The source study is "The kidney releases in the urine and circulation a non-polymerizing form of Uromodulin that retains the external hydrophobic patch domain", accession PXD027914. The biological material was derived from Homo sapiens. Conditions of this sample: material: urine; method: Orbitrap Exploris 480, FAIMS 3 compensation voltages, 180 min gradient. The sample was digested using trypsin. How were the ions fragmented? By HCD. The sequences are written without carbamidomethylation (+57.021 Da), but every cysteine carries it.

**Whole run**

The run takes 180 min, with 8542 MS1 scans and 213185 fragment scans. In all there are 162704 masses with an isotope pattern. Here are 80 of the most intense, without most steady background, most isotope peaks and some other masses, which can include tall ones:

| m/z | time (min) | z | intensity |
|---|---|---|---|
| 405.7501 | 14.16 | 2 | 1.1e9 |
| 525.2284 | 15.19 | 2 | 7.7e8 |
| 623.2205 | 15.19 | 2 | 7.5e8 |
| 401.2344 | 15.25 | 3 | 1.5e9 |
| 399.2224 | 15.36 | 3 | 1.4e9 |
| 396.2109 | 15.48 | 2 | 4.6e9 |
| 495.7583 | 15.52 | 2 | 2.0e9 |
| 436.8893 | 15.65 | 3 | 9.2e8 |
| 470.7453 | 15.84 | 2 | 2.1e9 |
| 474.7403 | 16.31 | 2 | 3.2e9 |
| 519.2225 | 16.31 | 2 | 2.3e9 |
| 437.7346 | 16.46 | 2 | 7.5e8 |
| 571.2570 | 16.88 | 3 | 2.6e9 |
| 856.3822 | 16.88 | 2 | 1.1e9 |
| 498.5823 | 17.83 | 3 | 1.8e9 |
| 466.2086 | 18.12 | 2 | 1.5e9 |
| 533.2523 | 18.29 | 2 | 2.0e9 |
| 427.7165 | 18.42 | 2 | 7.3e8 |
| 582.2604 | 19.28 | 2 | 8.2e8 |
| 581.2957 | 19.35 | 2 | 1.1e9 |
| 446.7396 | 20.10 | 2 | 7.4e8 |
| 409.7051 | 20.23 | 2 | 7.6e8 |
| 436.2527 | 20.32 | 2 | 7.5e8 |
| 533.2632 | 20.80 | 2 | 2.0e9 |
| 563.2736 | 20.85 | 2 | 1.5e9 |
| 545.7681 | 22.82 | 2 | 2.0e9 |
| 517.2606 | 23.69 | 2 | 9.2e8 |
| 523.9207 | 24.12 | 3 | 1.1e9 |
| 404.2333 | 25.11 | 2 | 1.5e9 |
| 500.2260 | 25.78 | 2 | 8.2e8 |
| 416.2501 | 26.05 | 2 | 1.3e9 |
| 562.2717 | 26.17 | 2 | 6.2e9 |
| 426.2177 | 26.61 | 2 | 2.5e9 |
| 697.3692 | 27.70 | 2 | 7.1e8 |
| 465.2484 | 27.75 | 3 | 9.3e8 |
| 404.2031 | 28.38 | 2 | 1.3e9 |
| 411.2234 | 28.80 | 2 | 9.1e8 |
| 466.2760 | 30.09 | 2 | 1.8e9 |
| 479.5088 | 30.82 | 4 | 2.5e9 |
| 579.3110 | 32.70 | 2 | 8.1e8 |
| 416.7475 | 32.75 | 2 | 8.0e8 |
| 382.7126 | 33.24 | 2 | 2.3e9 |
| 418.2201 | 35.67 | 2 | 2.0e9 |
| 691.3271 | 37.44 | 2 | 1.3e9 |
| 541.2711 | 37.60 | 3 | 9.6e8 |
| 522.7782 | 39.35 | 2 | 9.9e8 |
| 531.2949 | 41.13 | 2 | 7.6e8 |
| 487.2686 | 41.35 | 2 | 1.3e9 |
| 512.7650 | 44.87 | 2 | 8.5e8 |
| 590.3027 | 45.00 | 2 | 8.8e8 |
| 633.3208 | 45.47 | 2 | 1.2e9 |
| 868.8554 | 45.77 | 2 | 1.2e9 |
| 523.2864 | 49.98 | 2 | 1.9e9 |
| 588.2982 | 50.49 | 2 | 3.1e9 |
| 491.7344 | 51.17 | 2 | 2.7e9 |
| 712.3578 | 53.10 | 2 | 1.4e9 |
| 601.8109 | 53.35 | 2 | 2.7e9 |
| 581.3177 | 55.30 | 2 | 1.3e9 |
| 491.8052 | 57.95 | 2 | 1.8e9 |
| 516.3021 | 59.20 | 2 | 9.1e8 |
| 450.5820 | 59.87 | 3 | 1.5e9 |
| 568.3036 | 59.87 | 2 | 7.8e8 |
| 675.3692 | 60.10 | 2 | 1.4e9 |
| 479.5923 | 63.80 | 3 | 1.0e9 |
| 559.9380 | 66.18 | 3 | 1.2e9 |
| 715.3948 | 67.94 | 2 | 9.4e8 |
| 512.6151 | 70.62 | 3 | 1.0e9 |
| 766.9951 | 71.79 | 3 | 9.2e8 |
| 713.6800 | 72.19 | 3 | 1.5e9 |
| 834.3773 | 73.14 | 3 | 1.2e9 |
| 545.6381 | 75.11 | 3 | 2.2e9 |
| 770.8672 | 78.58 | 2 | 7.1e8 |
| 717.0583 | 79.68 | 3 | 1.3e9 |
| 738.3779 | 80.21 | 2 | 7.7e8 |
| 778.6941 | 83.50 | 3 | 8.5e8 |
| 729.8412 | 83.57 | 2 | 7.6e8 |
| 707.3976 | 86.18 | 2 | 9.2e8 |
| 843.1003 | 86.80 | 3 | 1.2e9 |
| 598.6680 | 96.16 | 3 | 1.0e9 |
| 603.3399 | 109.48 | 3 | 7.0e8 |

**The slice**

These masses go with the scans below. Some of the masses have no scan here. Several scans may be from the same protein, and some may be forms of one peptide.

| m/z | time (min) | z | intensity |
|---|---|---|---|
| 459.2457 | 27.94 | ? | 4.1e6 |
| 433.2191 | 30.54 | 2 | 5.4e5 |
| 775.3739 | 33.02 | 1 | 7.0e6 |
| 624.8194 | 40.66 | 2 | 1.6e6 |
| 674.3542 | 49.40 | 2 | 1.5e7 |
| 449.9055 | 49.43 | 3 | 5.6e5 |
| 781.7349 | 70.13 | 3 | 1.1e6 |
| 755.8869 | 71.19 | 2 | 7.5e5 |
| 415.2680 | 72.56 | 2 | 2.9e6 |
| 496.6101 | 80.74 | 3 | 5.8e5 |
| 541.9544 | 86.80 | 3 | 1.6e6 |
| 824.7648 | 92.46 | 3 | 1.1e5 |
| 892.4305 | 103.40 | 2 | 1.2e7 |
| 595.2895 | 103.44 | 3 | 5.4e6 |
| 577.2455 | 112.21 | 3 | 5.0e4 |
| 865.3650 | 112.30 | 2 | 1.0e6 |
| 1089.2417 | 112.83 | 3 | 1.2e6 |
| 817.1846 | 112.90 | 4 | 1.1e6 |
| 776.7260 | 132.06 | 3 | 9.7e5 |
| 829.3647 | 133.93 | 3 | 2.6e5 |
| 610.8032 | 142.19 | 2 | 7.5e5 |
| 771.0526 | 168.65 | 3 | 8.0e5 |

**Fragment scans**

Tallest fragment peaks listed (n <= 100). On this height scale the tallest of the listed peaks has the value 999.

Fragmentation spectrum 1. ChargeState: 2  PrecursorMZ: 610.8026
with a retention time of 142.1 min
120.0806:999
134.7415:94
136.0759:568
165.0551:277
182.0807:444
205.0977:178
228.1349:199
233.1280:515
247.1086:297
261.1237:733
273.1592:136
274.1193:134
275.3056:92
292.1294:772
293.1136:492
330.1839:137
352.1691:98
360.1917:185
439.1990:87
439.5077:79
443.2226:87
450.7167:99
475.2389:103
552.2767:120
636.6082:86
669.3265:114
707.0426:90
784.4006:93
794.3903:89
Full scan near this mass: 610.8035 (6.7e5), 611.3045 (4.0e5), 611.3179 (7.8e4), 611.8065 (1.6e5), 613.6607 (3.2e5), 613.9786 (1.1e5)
Leading candidate: FGFSLPYVQY [0.99]
From: Beta-1,4-galactosyltransferase 1 (B4GALT1, P15291)
Fragment matches:
120.0806: imm(F)
292.1294: y2-H2O
261.1237: int(PY)
136.0759: imm(Y)
233.1280: int(PY-CO)
293.1136: y2-NH3
182.0807: y1
228.1349: int(VQ)
360.1917: int(PYV)
205.0977: b2
552.2767: b5
669.3265: y5
352.1691: b3
794.3903: b7-H2O
439.1990: b4

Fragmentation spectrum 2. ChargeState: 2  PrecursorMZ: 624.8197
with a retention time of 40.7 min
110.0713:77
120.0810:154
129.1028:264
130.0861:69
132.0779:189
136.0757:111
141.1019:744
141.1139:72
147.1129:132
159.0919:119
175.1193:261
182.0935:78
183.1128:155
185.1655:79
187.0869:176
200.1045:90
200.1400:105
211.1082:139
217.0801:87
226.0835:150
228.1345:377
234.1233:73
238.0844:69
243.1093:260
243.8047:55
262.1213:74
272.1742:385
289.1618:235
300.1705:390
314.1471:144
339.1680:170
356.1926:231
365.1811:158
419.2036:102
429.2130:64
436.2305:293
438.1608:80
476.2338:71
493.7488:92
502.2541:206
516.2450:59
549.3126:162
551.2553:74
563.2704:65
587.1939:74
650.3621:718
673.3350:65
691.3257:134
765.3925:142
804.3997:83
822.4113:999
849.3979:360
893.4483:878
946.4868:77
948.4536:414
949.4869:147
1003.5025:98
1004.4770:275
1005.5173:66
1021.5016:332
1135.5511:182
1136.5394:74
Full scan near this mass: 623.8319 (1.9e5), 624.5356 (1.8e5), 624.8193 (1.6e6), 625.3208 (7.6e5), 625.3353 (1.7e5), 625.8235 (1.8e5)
Leading candidate: INQAGDTIFNR [0.99]
From: Beta-1,4-galactosyltransferase 1 (B4GALT1, P15291)
Fragment matches:
822.4113: y7
893.4483: y8
650.3621: y5
228.1345: b2
1021.5016: y9
436.2305: y3
1004.4770: y9-NH3
175.1193: y1
243.1093: int(NQ)
289.1618: y2
356.1926: b3
502.2541: y9-H2O++
1135.5511: y10
339.1680: b3-NH3
549.3126: y4
120.0810: imm(F)
314.1471: int(NQA)
765.3925: y6
211.1082: b2-NH3
200.1400: a2
419.2036: y3-NH3
1003.5025: y9-H2O
200.1045: int(QA)
217.0801: int(DT)
804.3997: y7-H2O
262.1213: int(FN)
234.1233: int(FN-CO)

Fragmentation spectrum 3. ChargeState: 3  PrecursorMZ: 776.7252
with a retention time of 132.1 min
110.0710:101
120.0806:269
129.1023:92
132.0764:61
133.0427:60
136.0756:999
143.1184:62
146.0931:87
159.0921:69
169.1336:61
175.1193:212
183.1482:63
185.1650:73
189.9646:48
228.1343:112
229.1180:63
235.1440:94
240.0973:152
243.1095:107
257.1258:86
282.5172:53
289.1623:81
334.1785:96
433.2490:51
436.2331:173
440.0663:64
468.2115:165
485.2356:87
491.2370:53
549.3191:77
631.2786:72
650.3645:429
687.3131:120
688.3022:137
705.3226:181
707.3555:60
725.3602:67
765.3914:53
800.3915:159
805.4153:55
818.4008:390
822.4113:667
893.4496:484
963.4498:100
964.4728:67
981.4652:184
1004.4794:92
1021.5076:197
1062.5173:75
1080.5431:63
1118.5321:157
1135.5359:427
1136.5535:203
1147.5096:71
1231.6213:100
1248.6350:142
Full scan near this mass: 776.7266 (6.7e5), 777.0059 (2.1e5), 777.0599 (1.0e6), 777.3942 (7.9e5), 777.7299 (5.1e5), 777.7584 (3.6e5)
Compared with scan 2, this peptide measures about 1079.53 Da heavier. Shared peaks include scan 2's y2, y3, y4, y5, y6, y7, y8 and y9.
Leading candidate: QQLDYGIYVINQAGDTIFNR [0.99]
From: Beta-1,4-galactosyltransferase 1 (B4GALT1, P15291)
Fragment matches:
136.0756: imm(Y)
822.4113: y7
893.4496: y8
650.3645: y5
818.4008: b7
120.0806: imm(F)
175.1193: y1
1021.5076: y9
981.4652: b8
705.3226: b6
436.2331: y3
468.2115: b4-NH3
800.3915: b7-H2O
1118.5321: y10-NH3
240.0973: b2-NH3
1248.6350: y11
688.3022: b6-NH3
687.3131: b6-H2O
228.1343: int(IN)
243.1095: int(NQ)
1231.6213: y11-NH3
963.4498: b8-H2O
334.1785: int(YGI)
1004.4794: y9-NH3
485.2356: b4
257.1258: b2
289.1623: y2
549.3191: y4
1062.5173: b9-H2O
631.2786: b5-NH3
1080.5431: b9
229.1180: int(LD)
765.3914: y6

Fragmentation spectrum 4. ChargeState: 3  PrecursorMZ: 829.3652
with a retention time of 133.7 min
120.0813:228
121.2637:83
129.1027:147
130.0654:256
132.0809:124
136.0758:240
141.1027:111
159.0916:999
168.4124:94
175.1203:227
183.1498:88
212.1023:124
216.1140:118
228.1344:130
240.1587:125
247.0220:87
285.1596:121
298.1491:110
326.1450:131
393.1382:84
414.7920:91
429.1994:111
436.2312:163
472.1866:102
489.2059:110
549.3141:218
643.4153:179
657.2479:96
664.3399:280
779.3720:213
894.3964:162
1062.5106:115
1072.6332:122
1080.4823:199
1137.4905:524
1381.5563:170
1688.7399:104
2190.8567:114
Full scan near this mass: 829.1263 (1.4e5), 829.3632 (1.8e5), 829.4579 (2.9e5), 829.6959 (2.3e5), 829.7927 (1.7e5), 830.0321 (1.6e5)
Leading candidate: INGFPNNYWGWGGEDDDIFNR [0.90]
From: Beta-1,4-galactosyltransferase 1 (B4GALT1, P15291)
Fragment matches:
159.0916: imm(W)
1137.4905: y10
664.3399: y5
136.0758: imm(Y)
120.0813: imm(F)
175.1203: y1
549.3141: y4
779.3720: y6
436.2312: y3
894.3964: y7
326.1450: int(PNN)
228.1344: b2
212.1023: int(PN)
285.1596: b3

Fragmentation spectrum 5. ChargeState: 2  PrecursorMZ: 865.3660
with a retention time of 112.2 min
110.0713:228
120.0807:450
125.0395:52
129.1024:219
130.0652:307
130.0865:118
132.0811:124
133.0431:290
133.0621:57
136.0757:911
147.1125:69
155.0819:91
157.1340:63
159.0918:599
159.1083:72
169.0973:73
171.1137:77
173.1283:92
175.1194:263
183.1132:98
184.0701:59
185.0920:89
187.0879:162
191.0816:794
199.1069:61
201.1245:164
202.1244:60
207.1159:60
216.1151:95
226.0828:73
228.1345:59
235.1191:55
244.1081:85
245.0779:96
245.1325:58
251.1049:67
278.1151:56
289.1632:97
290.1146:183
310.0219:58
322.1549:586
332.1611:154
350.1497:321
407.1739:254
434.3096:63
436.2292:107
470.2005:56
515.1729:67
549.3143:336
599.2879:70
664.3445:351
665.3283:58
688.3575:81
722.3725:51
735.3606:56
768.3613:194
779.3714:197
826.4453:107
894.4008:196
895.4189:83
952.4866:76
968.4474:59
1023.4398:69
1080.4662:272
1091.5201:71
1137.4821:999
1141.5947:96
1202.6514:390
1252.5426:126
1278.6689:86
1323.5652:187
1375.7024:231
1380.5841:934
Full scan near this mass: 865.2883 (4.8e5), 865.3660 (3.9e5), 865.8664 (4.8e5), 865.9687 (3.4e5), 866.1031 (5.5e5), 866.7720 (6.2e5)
Relative to scan 4, this peptide measures about 756.36 Da lighter. The peaks in common include that scan's y1, y3, y4, y5, y6, y7 and y10.
Leading candidate: YWGWGGEDDDIFNR [0.99]
From: Beta-1,4-galactosyltransferase 1 (B4GALT1, P15291) (or a close relative)
Fragment matches:
1137.4821: y10
1380.5841: y12
136.0757: imm(Y)
159.0918: imm(W)
322.1549: a2
120.0807: imm(F)
664.3445: y5
549.3143: y4
350.1497: b2
1080.4662: y9
175.1194: y1
407.1739: b3
779.3714: y6
894.4008: y7
1323.5652: y11
436.2292: y3
289.1632: y2
245.0779: int(ED)
216.1151: int(WG-CO)
244.1081: int(WG)
1023.4398: y8

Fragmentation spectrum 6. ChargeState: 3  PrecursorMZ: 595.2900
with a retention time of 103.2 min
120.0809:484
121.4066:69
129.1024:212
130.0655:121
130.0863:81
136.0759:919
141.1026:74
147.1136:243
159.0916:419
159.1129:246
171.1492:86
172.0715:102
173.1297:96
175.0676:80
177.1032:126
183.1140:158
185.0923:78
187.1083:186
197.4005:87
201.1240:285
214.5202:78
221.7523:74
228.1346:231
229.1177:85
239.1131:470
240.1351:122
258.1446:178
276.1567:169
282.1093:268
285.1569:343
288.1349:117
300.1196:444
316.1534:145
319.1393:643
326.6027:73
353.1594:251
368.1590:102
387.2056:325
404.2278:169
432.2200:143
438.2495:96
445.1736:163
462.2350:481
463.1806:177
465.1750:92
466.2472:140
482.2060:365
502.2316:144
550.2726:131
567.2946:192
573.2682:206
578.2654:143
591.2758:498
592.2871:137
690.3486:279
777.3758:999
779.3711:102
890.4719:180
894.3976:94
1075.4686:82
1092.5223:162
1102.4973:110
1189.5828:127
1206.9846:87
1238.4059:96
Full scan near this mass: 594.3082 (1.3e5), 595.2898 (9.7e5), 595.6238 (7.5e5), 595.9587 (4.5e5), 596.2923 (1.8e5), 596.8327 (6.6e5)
Leading candidate: INGFYPSDISVEWEK [0.99]
Fragment matches:
777.3758: y6
136.0759: imm(Y)
319.1393: int(NGF)
591.2758: y4
120.0809: imm(F)
462.2350: y3
300.1196: int(PSD)
159.0916: imm(W)
482.2060: int(NGFY)
285.1569: b3
201.1240: int(IS)
690.3486: y5
282.1093: int(PSD-H2O)
159.1129: int(SV-CO)
147.1136: y1
228.1346: b2
129.1024: y1-H2O
573.2682: y4-H2O
187.1083: int(SV)
890.4719: y7
258.1446: y2-H2O
463.1806: int(YPSD)
276.1567: y2
404.2278: a4
445.1736: int(EWE)
1092.5223: y9
183.1140: int(IS-H2O)
316.1534: int(SDI)
502.2316: int(SVEW)
432.2200: b4
578.2654: b5-NH3
1189.5828: y10
130.0655: y2-NH3++
172.0715: int(NG)
368.1590: int(GFY)
779.3711: b7
173.1297: int(IS-CO)
894.3976: b8
229.1177: int(DI)
130.0863: y1-NH3
185.0923: int(PS)

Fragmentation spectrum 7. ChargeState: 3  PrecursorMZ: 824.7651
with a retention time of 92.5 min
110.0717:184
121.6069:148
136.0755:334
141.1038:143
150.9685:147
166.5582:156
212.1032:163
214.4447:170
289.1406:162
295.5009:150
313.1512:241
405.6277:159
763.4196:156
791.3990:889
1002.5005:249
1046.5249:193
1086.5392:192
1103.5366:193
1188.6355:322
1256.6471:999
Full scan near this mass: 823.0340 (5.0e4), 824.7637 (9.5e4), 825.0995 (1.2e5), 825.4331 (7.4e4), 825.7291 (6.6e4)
Leading candidate: ARETYGLPNTLPTAWHNLVYR [0.60]; another sequence or form [0.40]
From: Sphingomyelin phosphodiesterase (SMPD1, P17405), if the peptide is right
Fragment matches:
1256.6471: y10
791.3990: b7
136.0755: imm(Y)
1002.5005: b9
313.1512: int(PNT)
1103.5366: b10
1086.5392: b10-NH3
110.0717: imm(H)
212.1032: int(PN)

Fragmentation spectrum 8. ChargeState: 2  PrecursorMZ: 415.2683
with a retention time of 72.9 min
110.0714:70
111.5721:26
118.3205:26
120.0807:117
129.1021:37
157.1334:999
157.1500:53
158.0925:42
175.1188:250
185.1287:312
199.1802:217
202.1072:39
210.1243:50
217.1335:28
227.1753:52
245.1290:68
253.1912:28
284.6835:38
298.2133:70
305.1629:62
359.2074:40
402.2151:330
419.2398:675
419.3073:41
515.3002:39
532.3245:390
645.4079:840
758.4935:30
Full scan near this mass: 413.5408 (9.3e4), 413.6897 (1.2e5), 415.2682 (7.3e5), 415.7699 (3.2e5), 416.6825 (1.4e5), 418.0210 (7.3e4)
Leading candidate: AIIIPFR [0.99]
From: Beta-1,4-galactosyltransferase 1 (B4GALT1, P15291) (or a close relative)
Fragment matches:
157.1334: a2
645.4079: y5
419.2398: y3
532.3245: y4
402.2151: y3-NH3
185.1287: b2
175.1188: y1
199.1802: int(II-CO)
120.0807: imm(F)
298.2133: b3
245.1290: int(PF)
305.1629: y2-NH3
227.1753: int(II)
158.0925: y1-NH3
515.3002: y4-NH3
758.4935: y6
217.1335: int(PF-CO)

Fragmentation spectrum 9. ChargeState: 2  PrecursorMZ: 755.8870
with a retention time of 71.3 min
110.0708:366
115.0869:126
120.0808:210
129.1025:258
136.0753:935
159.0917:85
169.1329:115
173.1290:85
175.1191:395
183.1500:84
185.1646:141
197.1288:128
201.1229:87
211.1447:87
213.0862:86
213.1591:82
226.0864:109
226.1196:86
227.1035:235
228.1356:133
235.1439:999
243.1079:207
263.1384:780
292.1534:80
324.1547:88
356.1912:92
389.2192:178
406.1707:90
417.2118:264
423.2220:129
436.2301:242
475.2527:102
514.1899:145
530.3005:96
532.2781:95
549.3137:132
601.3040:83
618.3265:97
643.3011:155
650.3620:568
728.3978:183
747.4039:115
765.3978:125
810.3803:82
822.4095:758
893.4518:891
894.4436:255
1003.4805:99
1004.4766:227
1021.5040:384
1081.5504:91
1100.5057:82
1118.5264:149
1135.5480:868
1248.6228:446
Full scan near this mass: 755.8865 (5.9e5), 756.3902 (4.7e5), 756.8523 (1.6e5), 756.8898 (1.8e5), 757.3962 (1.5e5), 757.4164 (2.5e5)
Relative to scan 2, the neutral mass is about 262.13 Da heavier. Recurring here: that scan's y1, y3, y4, y5, y7, y8, y9 and y10. Shifted by that mass: that scan's b3 to 618.3265 (b5 here).
Leading candidate: YVINQAGDTIFNR [0.99]
From: Beta-1,4-galactosyltransferase 1 (B4GALT1, P15291)
Fragment matches:
235.1439: a2
136.0753: imm(Y)
893.4518: y8
1135.5480: y10
263.1384: b2
822.4095: y7
650.3620: y5
1248.6228: y11
175.1191: y1
1021.5040: y9
436.2301: y3
1004.4766: y9-NH3
120.0808: imm(F)
243.1079: int(NQ)
1118.5264: y10-NH3
185.1646: int(VI-CO)
228.1356: int(IN)
549.3137: y4
618.3265: b5
356.1912: int(INQ)
601.3040: b5-NH3
213.1591: int(VI)

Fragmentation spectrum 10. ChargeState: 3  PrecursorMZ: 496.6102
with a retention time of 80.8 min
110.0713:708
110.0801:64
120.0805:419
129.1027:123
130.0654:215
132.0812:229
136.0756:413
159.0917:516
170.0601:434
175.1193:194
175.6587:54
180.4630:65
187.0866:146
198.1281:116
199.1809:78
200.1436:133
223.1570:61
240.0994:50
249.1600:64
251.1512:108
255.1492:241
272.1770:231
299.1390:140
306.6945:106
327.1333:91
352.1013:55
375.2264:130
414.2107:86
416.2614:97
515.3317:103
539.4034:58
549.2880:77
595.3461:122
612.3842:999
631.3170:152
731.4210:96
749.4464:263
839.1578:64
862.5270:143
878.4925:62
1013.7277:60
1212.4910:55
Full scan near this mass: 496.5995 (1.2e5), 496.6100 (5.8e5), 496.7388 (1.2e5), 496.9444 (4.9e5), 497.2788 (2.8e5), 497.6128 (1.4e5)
Leading candidate: WLYYLHPVLQR [0.99]
From: Beta-1,4-galactosyltransferase 1 (B4GALT1, P15291)
Fragment matches:
612.3842: y5
110.0713: imm(H)
159.0917: imm(W)
136.0756: imm(Y)
749.4464: y6
272.1770: a2
175.1193: y1
862.5270: y7
299.1390: int(YY-CO)
375.2264: y6++
251.1512: int(LH)
306.6945: y5++
515.3317: y4
416.2614: y3
327.1333: int(YY)
223.1570: int(LH-CO)

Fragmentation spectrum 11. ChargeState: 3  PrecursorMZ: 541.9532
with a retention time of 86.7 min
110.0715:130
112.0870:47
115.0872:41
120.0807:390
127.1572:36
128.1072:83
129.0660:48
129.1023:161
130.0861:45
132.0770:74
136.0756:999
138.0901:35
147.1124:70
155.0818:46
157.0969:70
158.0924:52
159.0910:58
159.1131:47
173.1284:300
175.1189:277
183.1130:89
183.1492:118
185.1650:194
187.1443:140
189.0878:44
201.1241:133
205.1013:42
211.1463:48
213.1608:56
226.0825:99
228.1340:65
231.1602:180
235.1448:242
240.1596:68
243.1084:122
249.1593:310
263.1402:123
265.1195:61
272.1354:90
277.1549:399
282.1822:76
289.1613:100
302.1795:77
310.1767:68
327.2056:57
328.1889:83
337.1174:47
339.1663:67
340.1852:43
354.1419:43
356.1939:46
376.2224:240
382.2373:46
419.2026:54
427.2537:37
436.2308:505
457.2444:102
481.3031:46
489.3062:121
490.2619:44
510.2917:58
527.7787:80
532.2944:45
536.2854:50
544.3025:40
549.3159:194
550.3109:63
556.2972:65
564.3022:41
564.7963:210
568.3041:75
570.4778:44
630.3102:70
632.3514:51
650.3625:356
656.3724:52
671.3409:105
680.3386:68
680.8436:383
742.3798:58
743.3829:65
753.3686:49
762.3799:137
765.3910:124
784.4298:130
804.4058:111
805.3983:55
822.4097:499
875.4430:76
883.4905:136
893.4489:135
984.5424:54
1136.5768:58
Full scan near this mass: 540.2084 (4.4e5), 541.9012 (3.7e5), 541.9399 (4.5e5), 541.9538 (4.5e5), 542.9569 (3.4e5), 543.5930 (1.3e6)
Relative to scan 9, the neutral mass is about 113.08 Da heavier. The peaks in common include that scan's y1, y3, y4, y5, y7 and y8. Shifted by that mass: scan 9's b2 to 376.2224 (b3 here).
Leading candidate: IYVINQAGDTIFNR [0.99]
From: Beta-1,4-galactosyltransferase 1 (B4GALT1, P15291)
Fragment matches:
136.0756: imm(Y)
436.2308: y3
822.4097: y7
277.1549: b2
120.0807: imm(F)
650.3625: y5
249.1593: a2
175.1189: y1
235.1448: int(YV-CO)
376.2224: b3
185.1650: int(VI-CO)
549.3159: y4
893.4489: y8
784.4298: b7-H2O
765.3910: y6
263.1402: int(YV)
243.1084: int(NQ)
489.3062: b4
804.4058: y7-H2O
289.1613: y2
272.1354: y2-NH3
875.4430: y8-H2O
228.1340: int(IN)
327.2056: int(VIN)
213.1608: int(VI)
419.2026: y3-NH3
158.0924: y1-NH3
632.3514: y5-H2O
536.2854: precursor-NH3+++
129.0660: int(AG)
112.0870: imm(R-NH3)
356.1939: int(INQ)
532.2944: y4-NH3

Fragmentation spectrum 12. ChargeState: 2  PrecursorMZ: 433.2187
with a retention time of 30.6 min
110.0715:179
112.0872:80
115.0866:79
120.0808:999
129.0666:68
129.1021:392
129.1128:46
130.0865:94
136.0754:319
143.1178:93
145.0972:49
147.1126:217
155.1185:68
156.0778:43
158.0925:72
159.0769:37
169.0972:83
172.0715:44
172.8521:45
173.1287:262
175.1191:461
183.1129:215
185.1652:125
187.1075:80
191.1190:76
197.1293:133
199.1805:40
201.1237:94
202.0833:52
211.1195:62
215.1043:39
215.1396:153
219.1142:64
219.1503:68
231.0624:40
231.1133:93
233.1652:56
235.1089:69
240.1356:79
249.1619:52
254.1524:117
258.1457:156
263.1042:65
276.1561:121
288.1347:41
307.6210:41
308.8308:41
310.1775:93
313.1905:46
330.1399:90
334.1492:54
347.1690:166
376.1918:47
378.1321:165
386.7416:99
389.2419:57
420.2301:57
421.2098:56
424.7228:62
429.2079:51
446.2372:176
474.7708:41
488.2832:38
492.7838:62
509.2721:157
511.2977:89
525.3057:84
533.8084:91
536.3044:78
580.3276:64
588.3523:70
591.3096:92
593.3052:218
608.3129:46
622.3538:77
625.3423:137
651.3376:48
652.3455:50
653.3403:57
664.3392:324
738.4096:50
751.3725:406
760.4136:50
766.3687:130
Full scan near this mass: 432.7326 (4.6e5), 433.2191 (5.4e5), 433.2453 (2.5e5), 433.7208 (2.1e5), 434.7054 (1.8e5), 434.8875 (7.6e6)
Leading candidate: VDDFIEK [0.90]
From: 6-phosphogluconate dehydrogenase, decarboxylating (PGD, P52209)
Fragment matches:
120.0808: imm(F)
129.1021: y1-H2O
147.1126: y1
378.1321: int(DDF)
258.1457: y2-H2O
766.3687: y6
276.1561: y2
130.0865: y1-NH3
187.1075: a2
536.3044: y4
389.2419: y3
651.3376: y5
215.1043: b2

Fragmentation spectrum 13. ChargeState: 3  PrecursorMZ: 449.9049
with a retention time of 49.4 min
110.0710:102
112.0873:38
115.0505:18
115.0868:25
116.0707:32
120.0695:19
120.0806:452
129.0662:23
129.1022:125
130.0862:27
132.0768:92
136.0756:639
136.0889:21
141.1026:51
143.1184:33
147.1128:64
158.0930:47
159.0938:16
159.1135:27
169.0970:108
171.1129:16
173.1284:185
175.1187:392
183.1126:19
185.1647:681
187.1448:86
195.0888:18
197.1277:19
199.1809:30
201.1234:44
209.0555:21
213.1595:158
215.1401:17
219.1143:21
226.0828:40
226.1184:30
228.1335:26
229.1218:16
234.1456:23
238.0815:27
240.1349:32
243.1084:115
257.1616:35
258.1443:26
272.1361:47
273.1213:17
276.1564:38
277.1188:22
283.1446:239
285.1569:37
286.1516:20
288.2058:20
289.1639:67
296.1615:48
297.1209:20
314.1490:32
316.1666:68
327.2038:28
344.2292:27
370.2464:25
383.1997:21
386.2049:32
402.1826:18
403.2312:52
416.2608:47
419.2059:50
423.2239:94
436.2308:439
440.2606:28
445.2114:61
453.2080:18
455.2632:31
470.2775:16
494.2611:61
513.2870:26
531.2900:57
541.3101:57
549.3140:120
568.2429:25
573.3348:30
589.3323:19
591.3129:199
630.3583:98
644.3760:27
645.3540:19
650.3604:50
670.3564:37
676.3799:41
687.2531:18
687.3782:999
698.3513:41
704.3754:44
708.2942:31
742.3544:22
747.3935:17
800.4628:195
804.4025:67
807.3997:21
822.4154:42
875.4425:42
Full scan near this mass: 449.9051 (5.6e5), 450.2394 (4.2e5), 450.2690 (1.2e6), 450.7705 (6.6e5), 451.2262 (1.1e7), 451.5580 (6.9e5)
Compared with scan 2, the neutral mass is about 99.07 Da heavier. Shared peaks include that scan's y1, y2, y3, y4, y5 and y7. Shifted by that mass: that scan's b2 to 327.2038 (b3 here), b3 to 455.2632 (b4 here).
Leading candidate: VINQAGDTIFNR [0.99]
From: Beta-1,4-galactosyltransferase 1 (B4GALT1, P15291)
Fragment matches:
185.1647: a2
120.0806: imm(F)
436.2308: y3
175.1187: y1
213.1595: b2
549.3140: y4
804.4025: y7-H2O
289.1639: y2
419.2059: y3-NH3
650.3604: y5
272.1361: y2-NH3
158.0930: y1-NH3
875.4425: y8-H2O
822.4154: y7
698.3513: b7
112.0873: imm(R-NH3)
670.3564: a7
314.1490: int(NQA)
455.2632: b4
327.2038: b3
383.1997: y6++

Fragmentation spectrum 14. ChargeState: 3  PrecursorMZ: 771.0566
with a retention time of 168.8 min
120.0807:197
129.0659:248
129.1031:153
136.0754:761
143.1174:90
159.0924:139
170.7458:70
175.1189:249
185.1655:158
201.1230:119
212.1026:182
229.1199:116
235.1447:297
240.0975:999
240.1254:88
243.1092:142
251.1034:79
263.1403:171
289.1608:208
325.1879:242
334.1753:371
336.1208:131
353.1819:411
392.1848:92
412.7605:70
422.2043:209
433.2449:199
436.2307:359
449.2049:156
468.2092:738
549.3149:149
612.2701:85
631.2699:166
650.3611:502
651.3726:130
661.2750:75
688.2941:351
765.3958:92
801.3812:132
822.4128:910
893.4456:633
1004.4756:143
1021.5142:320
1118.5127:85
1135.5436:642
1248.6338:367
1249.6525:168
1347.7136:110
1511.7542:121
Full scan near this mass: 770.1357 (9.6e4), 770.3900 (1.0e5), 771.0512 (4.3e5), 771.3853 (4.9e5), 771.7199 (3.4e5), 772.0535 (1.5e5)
Against scan 3, this peptide measures about 17.01 Da lighter. Shared peaks include that scan's y3, y4, y5, y6, y7, y8, y9 and y11. Shifted by that mass: scan 3's b7 to 801.3812.
Leading candidate: [Gln->pyro-Glu]-QQLDYGIYVINQAGDTIFNR [0.90]
From: Beta-1,4-galactosyltransferase 1 (B4GALT1, P15291)
Fragment matches:
240.0975: b2
822.4128: y7
136.0754: imm(Y)
468.2092: b4
1135.5436: y10
893.4456: y8
650.3611: y5
353.1819: b3
334.1753: int(YGI)
1248.6338: y11
436.2307: y3
688.2941: b6
1021.5142: y9
235.1447: int(YV-CO)
175.1189: y1
129.0659: int(AG)
325.1879: a3
289.1608: y2
433.2449: int(GIYV)
120.0807: imm(F)
212.1026: a2
263.1403: int(YV)
631.2699: b5
449.2049: int(LDYG)
549.3149: y4
1004.4756: y9-NH3
243.1092: int(NQ)
801.3812: b7
336.1208: int(DYG)
201.1230: int(LD-CO)
229.1199: int(LD)
1347.7136: y12
765.3958: y6
392.1848: int(LDY)
1118.5127: y10-NH3

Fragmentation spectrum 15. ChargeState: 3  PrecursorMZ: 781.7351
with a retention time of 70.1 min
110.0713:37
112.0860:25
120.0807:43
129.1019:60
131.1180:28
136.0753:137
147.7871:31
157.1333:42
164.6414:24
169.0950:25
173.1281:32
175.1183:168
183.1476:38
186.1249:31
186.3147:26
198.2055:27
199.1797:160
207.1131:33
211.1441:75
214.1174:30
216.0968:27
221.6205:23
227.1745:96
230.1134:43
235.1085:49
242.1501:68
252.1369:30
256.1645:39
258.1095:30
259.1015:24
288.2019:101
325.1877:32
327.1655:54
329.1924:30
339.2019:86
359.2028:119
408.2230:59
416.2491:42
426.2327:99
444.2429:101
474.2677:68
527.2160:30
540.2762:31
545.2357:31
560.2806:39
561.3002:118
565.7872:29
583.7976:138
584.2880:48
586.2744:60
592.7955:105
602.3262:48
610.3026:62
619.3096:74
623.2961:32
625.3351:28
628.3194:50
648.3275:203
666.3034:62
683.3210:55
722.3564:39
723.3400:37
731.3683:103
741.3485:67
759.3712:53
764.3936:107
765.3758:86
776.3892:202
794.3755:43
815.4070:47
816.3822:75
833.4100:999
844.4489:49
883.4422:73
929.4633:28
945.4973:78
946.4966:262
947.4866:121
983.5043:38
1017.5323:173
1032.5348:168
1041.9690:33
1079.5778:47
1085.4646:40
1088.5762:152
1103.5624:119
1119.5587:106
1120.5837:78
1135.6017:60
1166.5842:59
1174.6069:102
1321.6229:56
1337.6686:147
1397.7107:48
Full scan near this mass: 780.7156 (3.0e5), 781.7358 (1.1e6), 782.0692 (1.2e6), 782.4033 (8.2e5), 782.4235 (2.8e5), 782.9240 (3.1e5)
Leading candidate: VGVSTPLQGGSNSAAAIGQSSGELR [0.99]
From: Beta-1,4-galactosyltransferase 1 (B4GALT1, P15291)
Fragment matches:
833.4100: y8
946.4966: y9
648.3275: y6
776.3892: y7
1017.5323: y10
175.1183: y1
1088.5762: y11
561.3002: y5
288.2019: y2
444.2429: b5
426.2327: b5-H2O
339.2019: int(PLQ)
816.3822: y8-NH3
211.1441: int(PL)
242.1501: int(LQ)
474.2677: y4
129.1019: a2
1166.5842: b13-H2O
759.3712: y7-NH3
1397.7107: b16
815.4070: y8-H2O
230.1134: int(SAA)
416.2491: a5
256.1645: b3
983.5043: b11
183.1476: int(PL-CO)
325.1877: b4-H2O
540.2762: int(PLQGGS)
214.1174: int(AAA)
929.4633: y9-NH3
216.0968: int(QS)
112.0860: imm(R-NH3)
259.1015: int(GSN)

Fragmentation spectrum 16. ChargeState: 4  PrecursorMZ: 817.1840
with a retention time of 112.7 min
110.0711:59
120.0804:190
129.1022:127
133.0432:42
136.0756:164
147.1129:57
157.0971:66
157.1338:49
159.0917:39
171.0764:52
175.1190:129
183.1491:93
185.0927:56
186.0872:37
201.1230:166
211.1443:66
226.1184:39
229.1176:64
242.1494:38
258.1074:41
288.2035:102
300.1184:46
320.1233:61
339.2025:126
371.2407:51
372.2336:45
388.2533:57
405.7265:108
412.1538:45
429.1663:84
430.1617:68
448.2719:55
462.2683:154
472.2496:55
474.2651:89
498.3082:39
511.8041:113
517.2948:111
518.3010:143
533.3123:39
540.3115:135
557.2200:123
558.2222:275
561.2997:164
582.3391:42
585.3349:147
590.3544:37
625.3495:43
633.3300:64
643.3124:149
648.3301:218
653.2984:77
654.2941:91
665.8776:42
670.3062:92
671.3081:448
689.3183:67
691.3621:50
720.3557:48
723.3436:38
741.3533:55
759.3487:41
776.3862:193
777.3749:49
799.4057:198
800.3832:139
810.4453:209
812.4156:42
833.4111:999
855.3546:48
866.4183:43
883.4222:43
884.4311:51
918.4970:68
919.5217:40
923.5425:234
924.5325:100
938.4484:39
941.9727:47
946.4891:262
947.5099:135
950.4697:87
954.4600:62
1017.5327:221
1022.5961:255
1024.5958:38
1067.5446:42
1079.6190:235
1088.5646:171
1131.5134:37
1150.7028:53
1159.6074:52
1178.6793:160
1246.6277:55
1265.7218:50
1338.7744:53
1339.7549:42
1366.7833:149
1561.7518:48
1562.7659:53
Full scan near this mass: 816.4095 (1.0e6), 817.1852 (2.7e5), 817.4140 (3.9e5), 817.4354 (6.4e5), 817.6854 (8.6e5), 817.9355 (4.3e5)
Relative to scan 15, the neutral mass is about 922.52 Da heavier. Shared peaks include that scan's y4, y5, y6, y7, y8, y9, y10 and y11. Moved by the same mass: that scan's b3 to 1178.6793 (b11 here), b5 to 1366.7833 (b13 here).
Leading candidate: DLSRLPQLVGVSTPLQGGSNSAAAIGQSSGELR [0.99]
From: Beta-1,4-galactosyltransferase 1 (B4GALT1, P15291)
Fragment matches:
833.4111: y8
946.4891: y9
1022.5961: b9
1079.6190: b10
923.5425: b8
1017.5327: y10
648.3301: y6
810.4453: b7
776.3862: y7
1088.5646: y11
201.1230: a2
561.2997: y5
1178.6793: b11
462.2683: b8++
1366.7833: b13
585.3349: b5
540.3115: b10++
175.1190: y1
129.1022: int(VG-CO)
339.2025: int(LPQ)
511.8041: b9++
405.7265: b7++
288.2035: y2
183.1491: int(LP-CO)
474.2651: y4
950.4697: y20++
157.0971: int(VG)
211.1443: int(LP)
229.1176: b2
472.2496: b4
1246.6277: y13
1338.7744: a13
1562.7659: y17 13C
1159.6074: y12
1265.7218: b12
1561.7518: y17
941.9727: y20-NH3++
226.1184: int(PQ)
242.1494: int(QL)
186.0872: int(QG)

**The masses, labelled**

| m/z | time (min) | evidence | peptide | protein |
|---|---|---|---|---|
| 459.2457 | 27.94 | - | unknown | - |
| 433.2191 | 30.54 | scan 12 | VDDFIEK | PGD |
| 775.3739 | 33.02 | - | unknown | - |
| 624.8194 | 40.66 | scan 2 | INQAGDTIFNR | B4GALT1 |
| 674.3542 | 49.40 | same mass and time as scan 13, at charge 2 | VINQAGDTIFNR | B4GALT1 |
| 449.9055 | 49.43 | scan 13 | VINQAGDTIFNR | B4GALT1 |
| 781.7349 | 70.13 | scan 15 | VGVSTPLQGGSNSAAAIGQSSGELR | B4GALT1 |
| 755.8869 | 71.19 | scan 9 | YVINQAGDTIFNR | B4GALT1 |
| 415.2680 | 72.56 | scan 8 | AIIIPFR | B4GALT1 (or a close relative) |
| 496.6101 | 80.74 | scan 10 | WLYYLHPVLQR | B4GALT1 |
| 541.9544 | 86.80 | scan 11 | IYVINQAGDTIFNR | B4GALT1 |
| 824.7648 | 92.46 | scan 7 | ARETYGLPNTLPTAWHNLVYR (uncertain) | SMPD1, if the peptide is right |
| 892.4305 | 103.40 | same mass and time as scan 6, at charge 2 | INGFYPSDISVEWEK | - |
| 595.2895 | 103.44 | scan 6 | INGFYPSDISVEWEK | - |
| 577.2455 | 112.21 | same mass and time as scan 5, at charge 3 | YWGWGGEDDDIFNR | B4GALT1 (or a close relative) |
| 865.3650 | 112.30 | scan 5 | YWGWGGEDDDIFNR | B4GALT1 (or a close relative) |
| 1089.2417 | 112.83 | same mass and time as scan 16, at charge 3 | DLSRLPQLVGVSTPLQGGSNSAAAIGQSSGELR | B4GALT1 |
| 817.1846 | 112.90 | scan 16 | DLSRLPQLVGVSTPLQGGSNSAAAIGQSSGELR | B4GALT1 |
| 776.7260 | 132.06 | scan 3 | QQLDYGIYVINQAGDTIFNR | B4GALT1 |
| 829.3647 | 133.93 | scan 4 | INGFPNNYWGWGGEDDDIFNR | B4GALT1 |
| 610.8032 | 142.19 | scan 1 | FGFSLPYVQY | B4GALT1 |
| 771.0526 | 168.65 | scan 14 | [Gln->pyro-Glu]-QQLDYGIYVINQAGDTIFNR | B4GALT1 |

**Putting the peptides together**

- Scans 1, 2, 3, 4, 5, 8, 9, 10, 11, 13, 14, 15 and 16: 12 peptides of Beta-1,4-galactosyltransferase 1 (B4GALT1, P15291). These scans cover residues 46-78, 179-185, 194-224, 276-285 and 300-320 of its 398 residues. 2 of the peptides could also come from a close relative.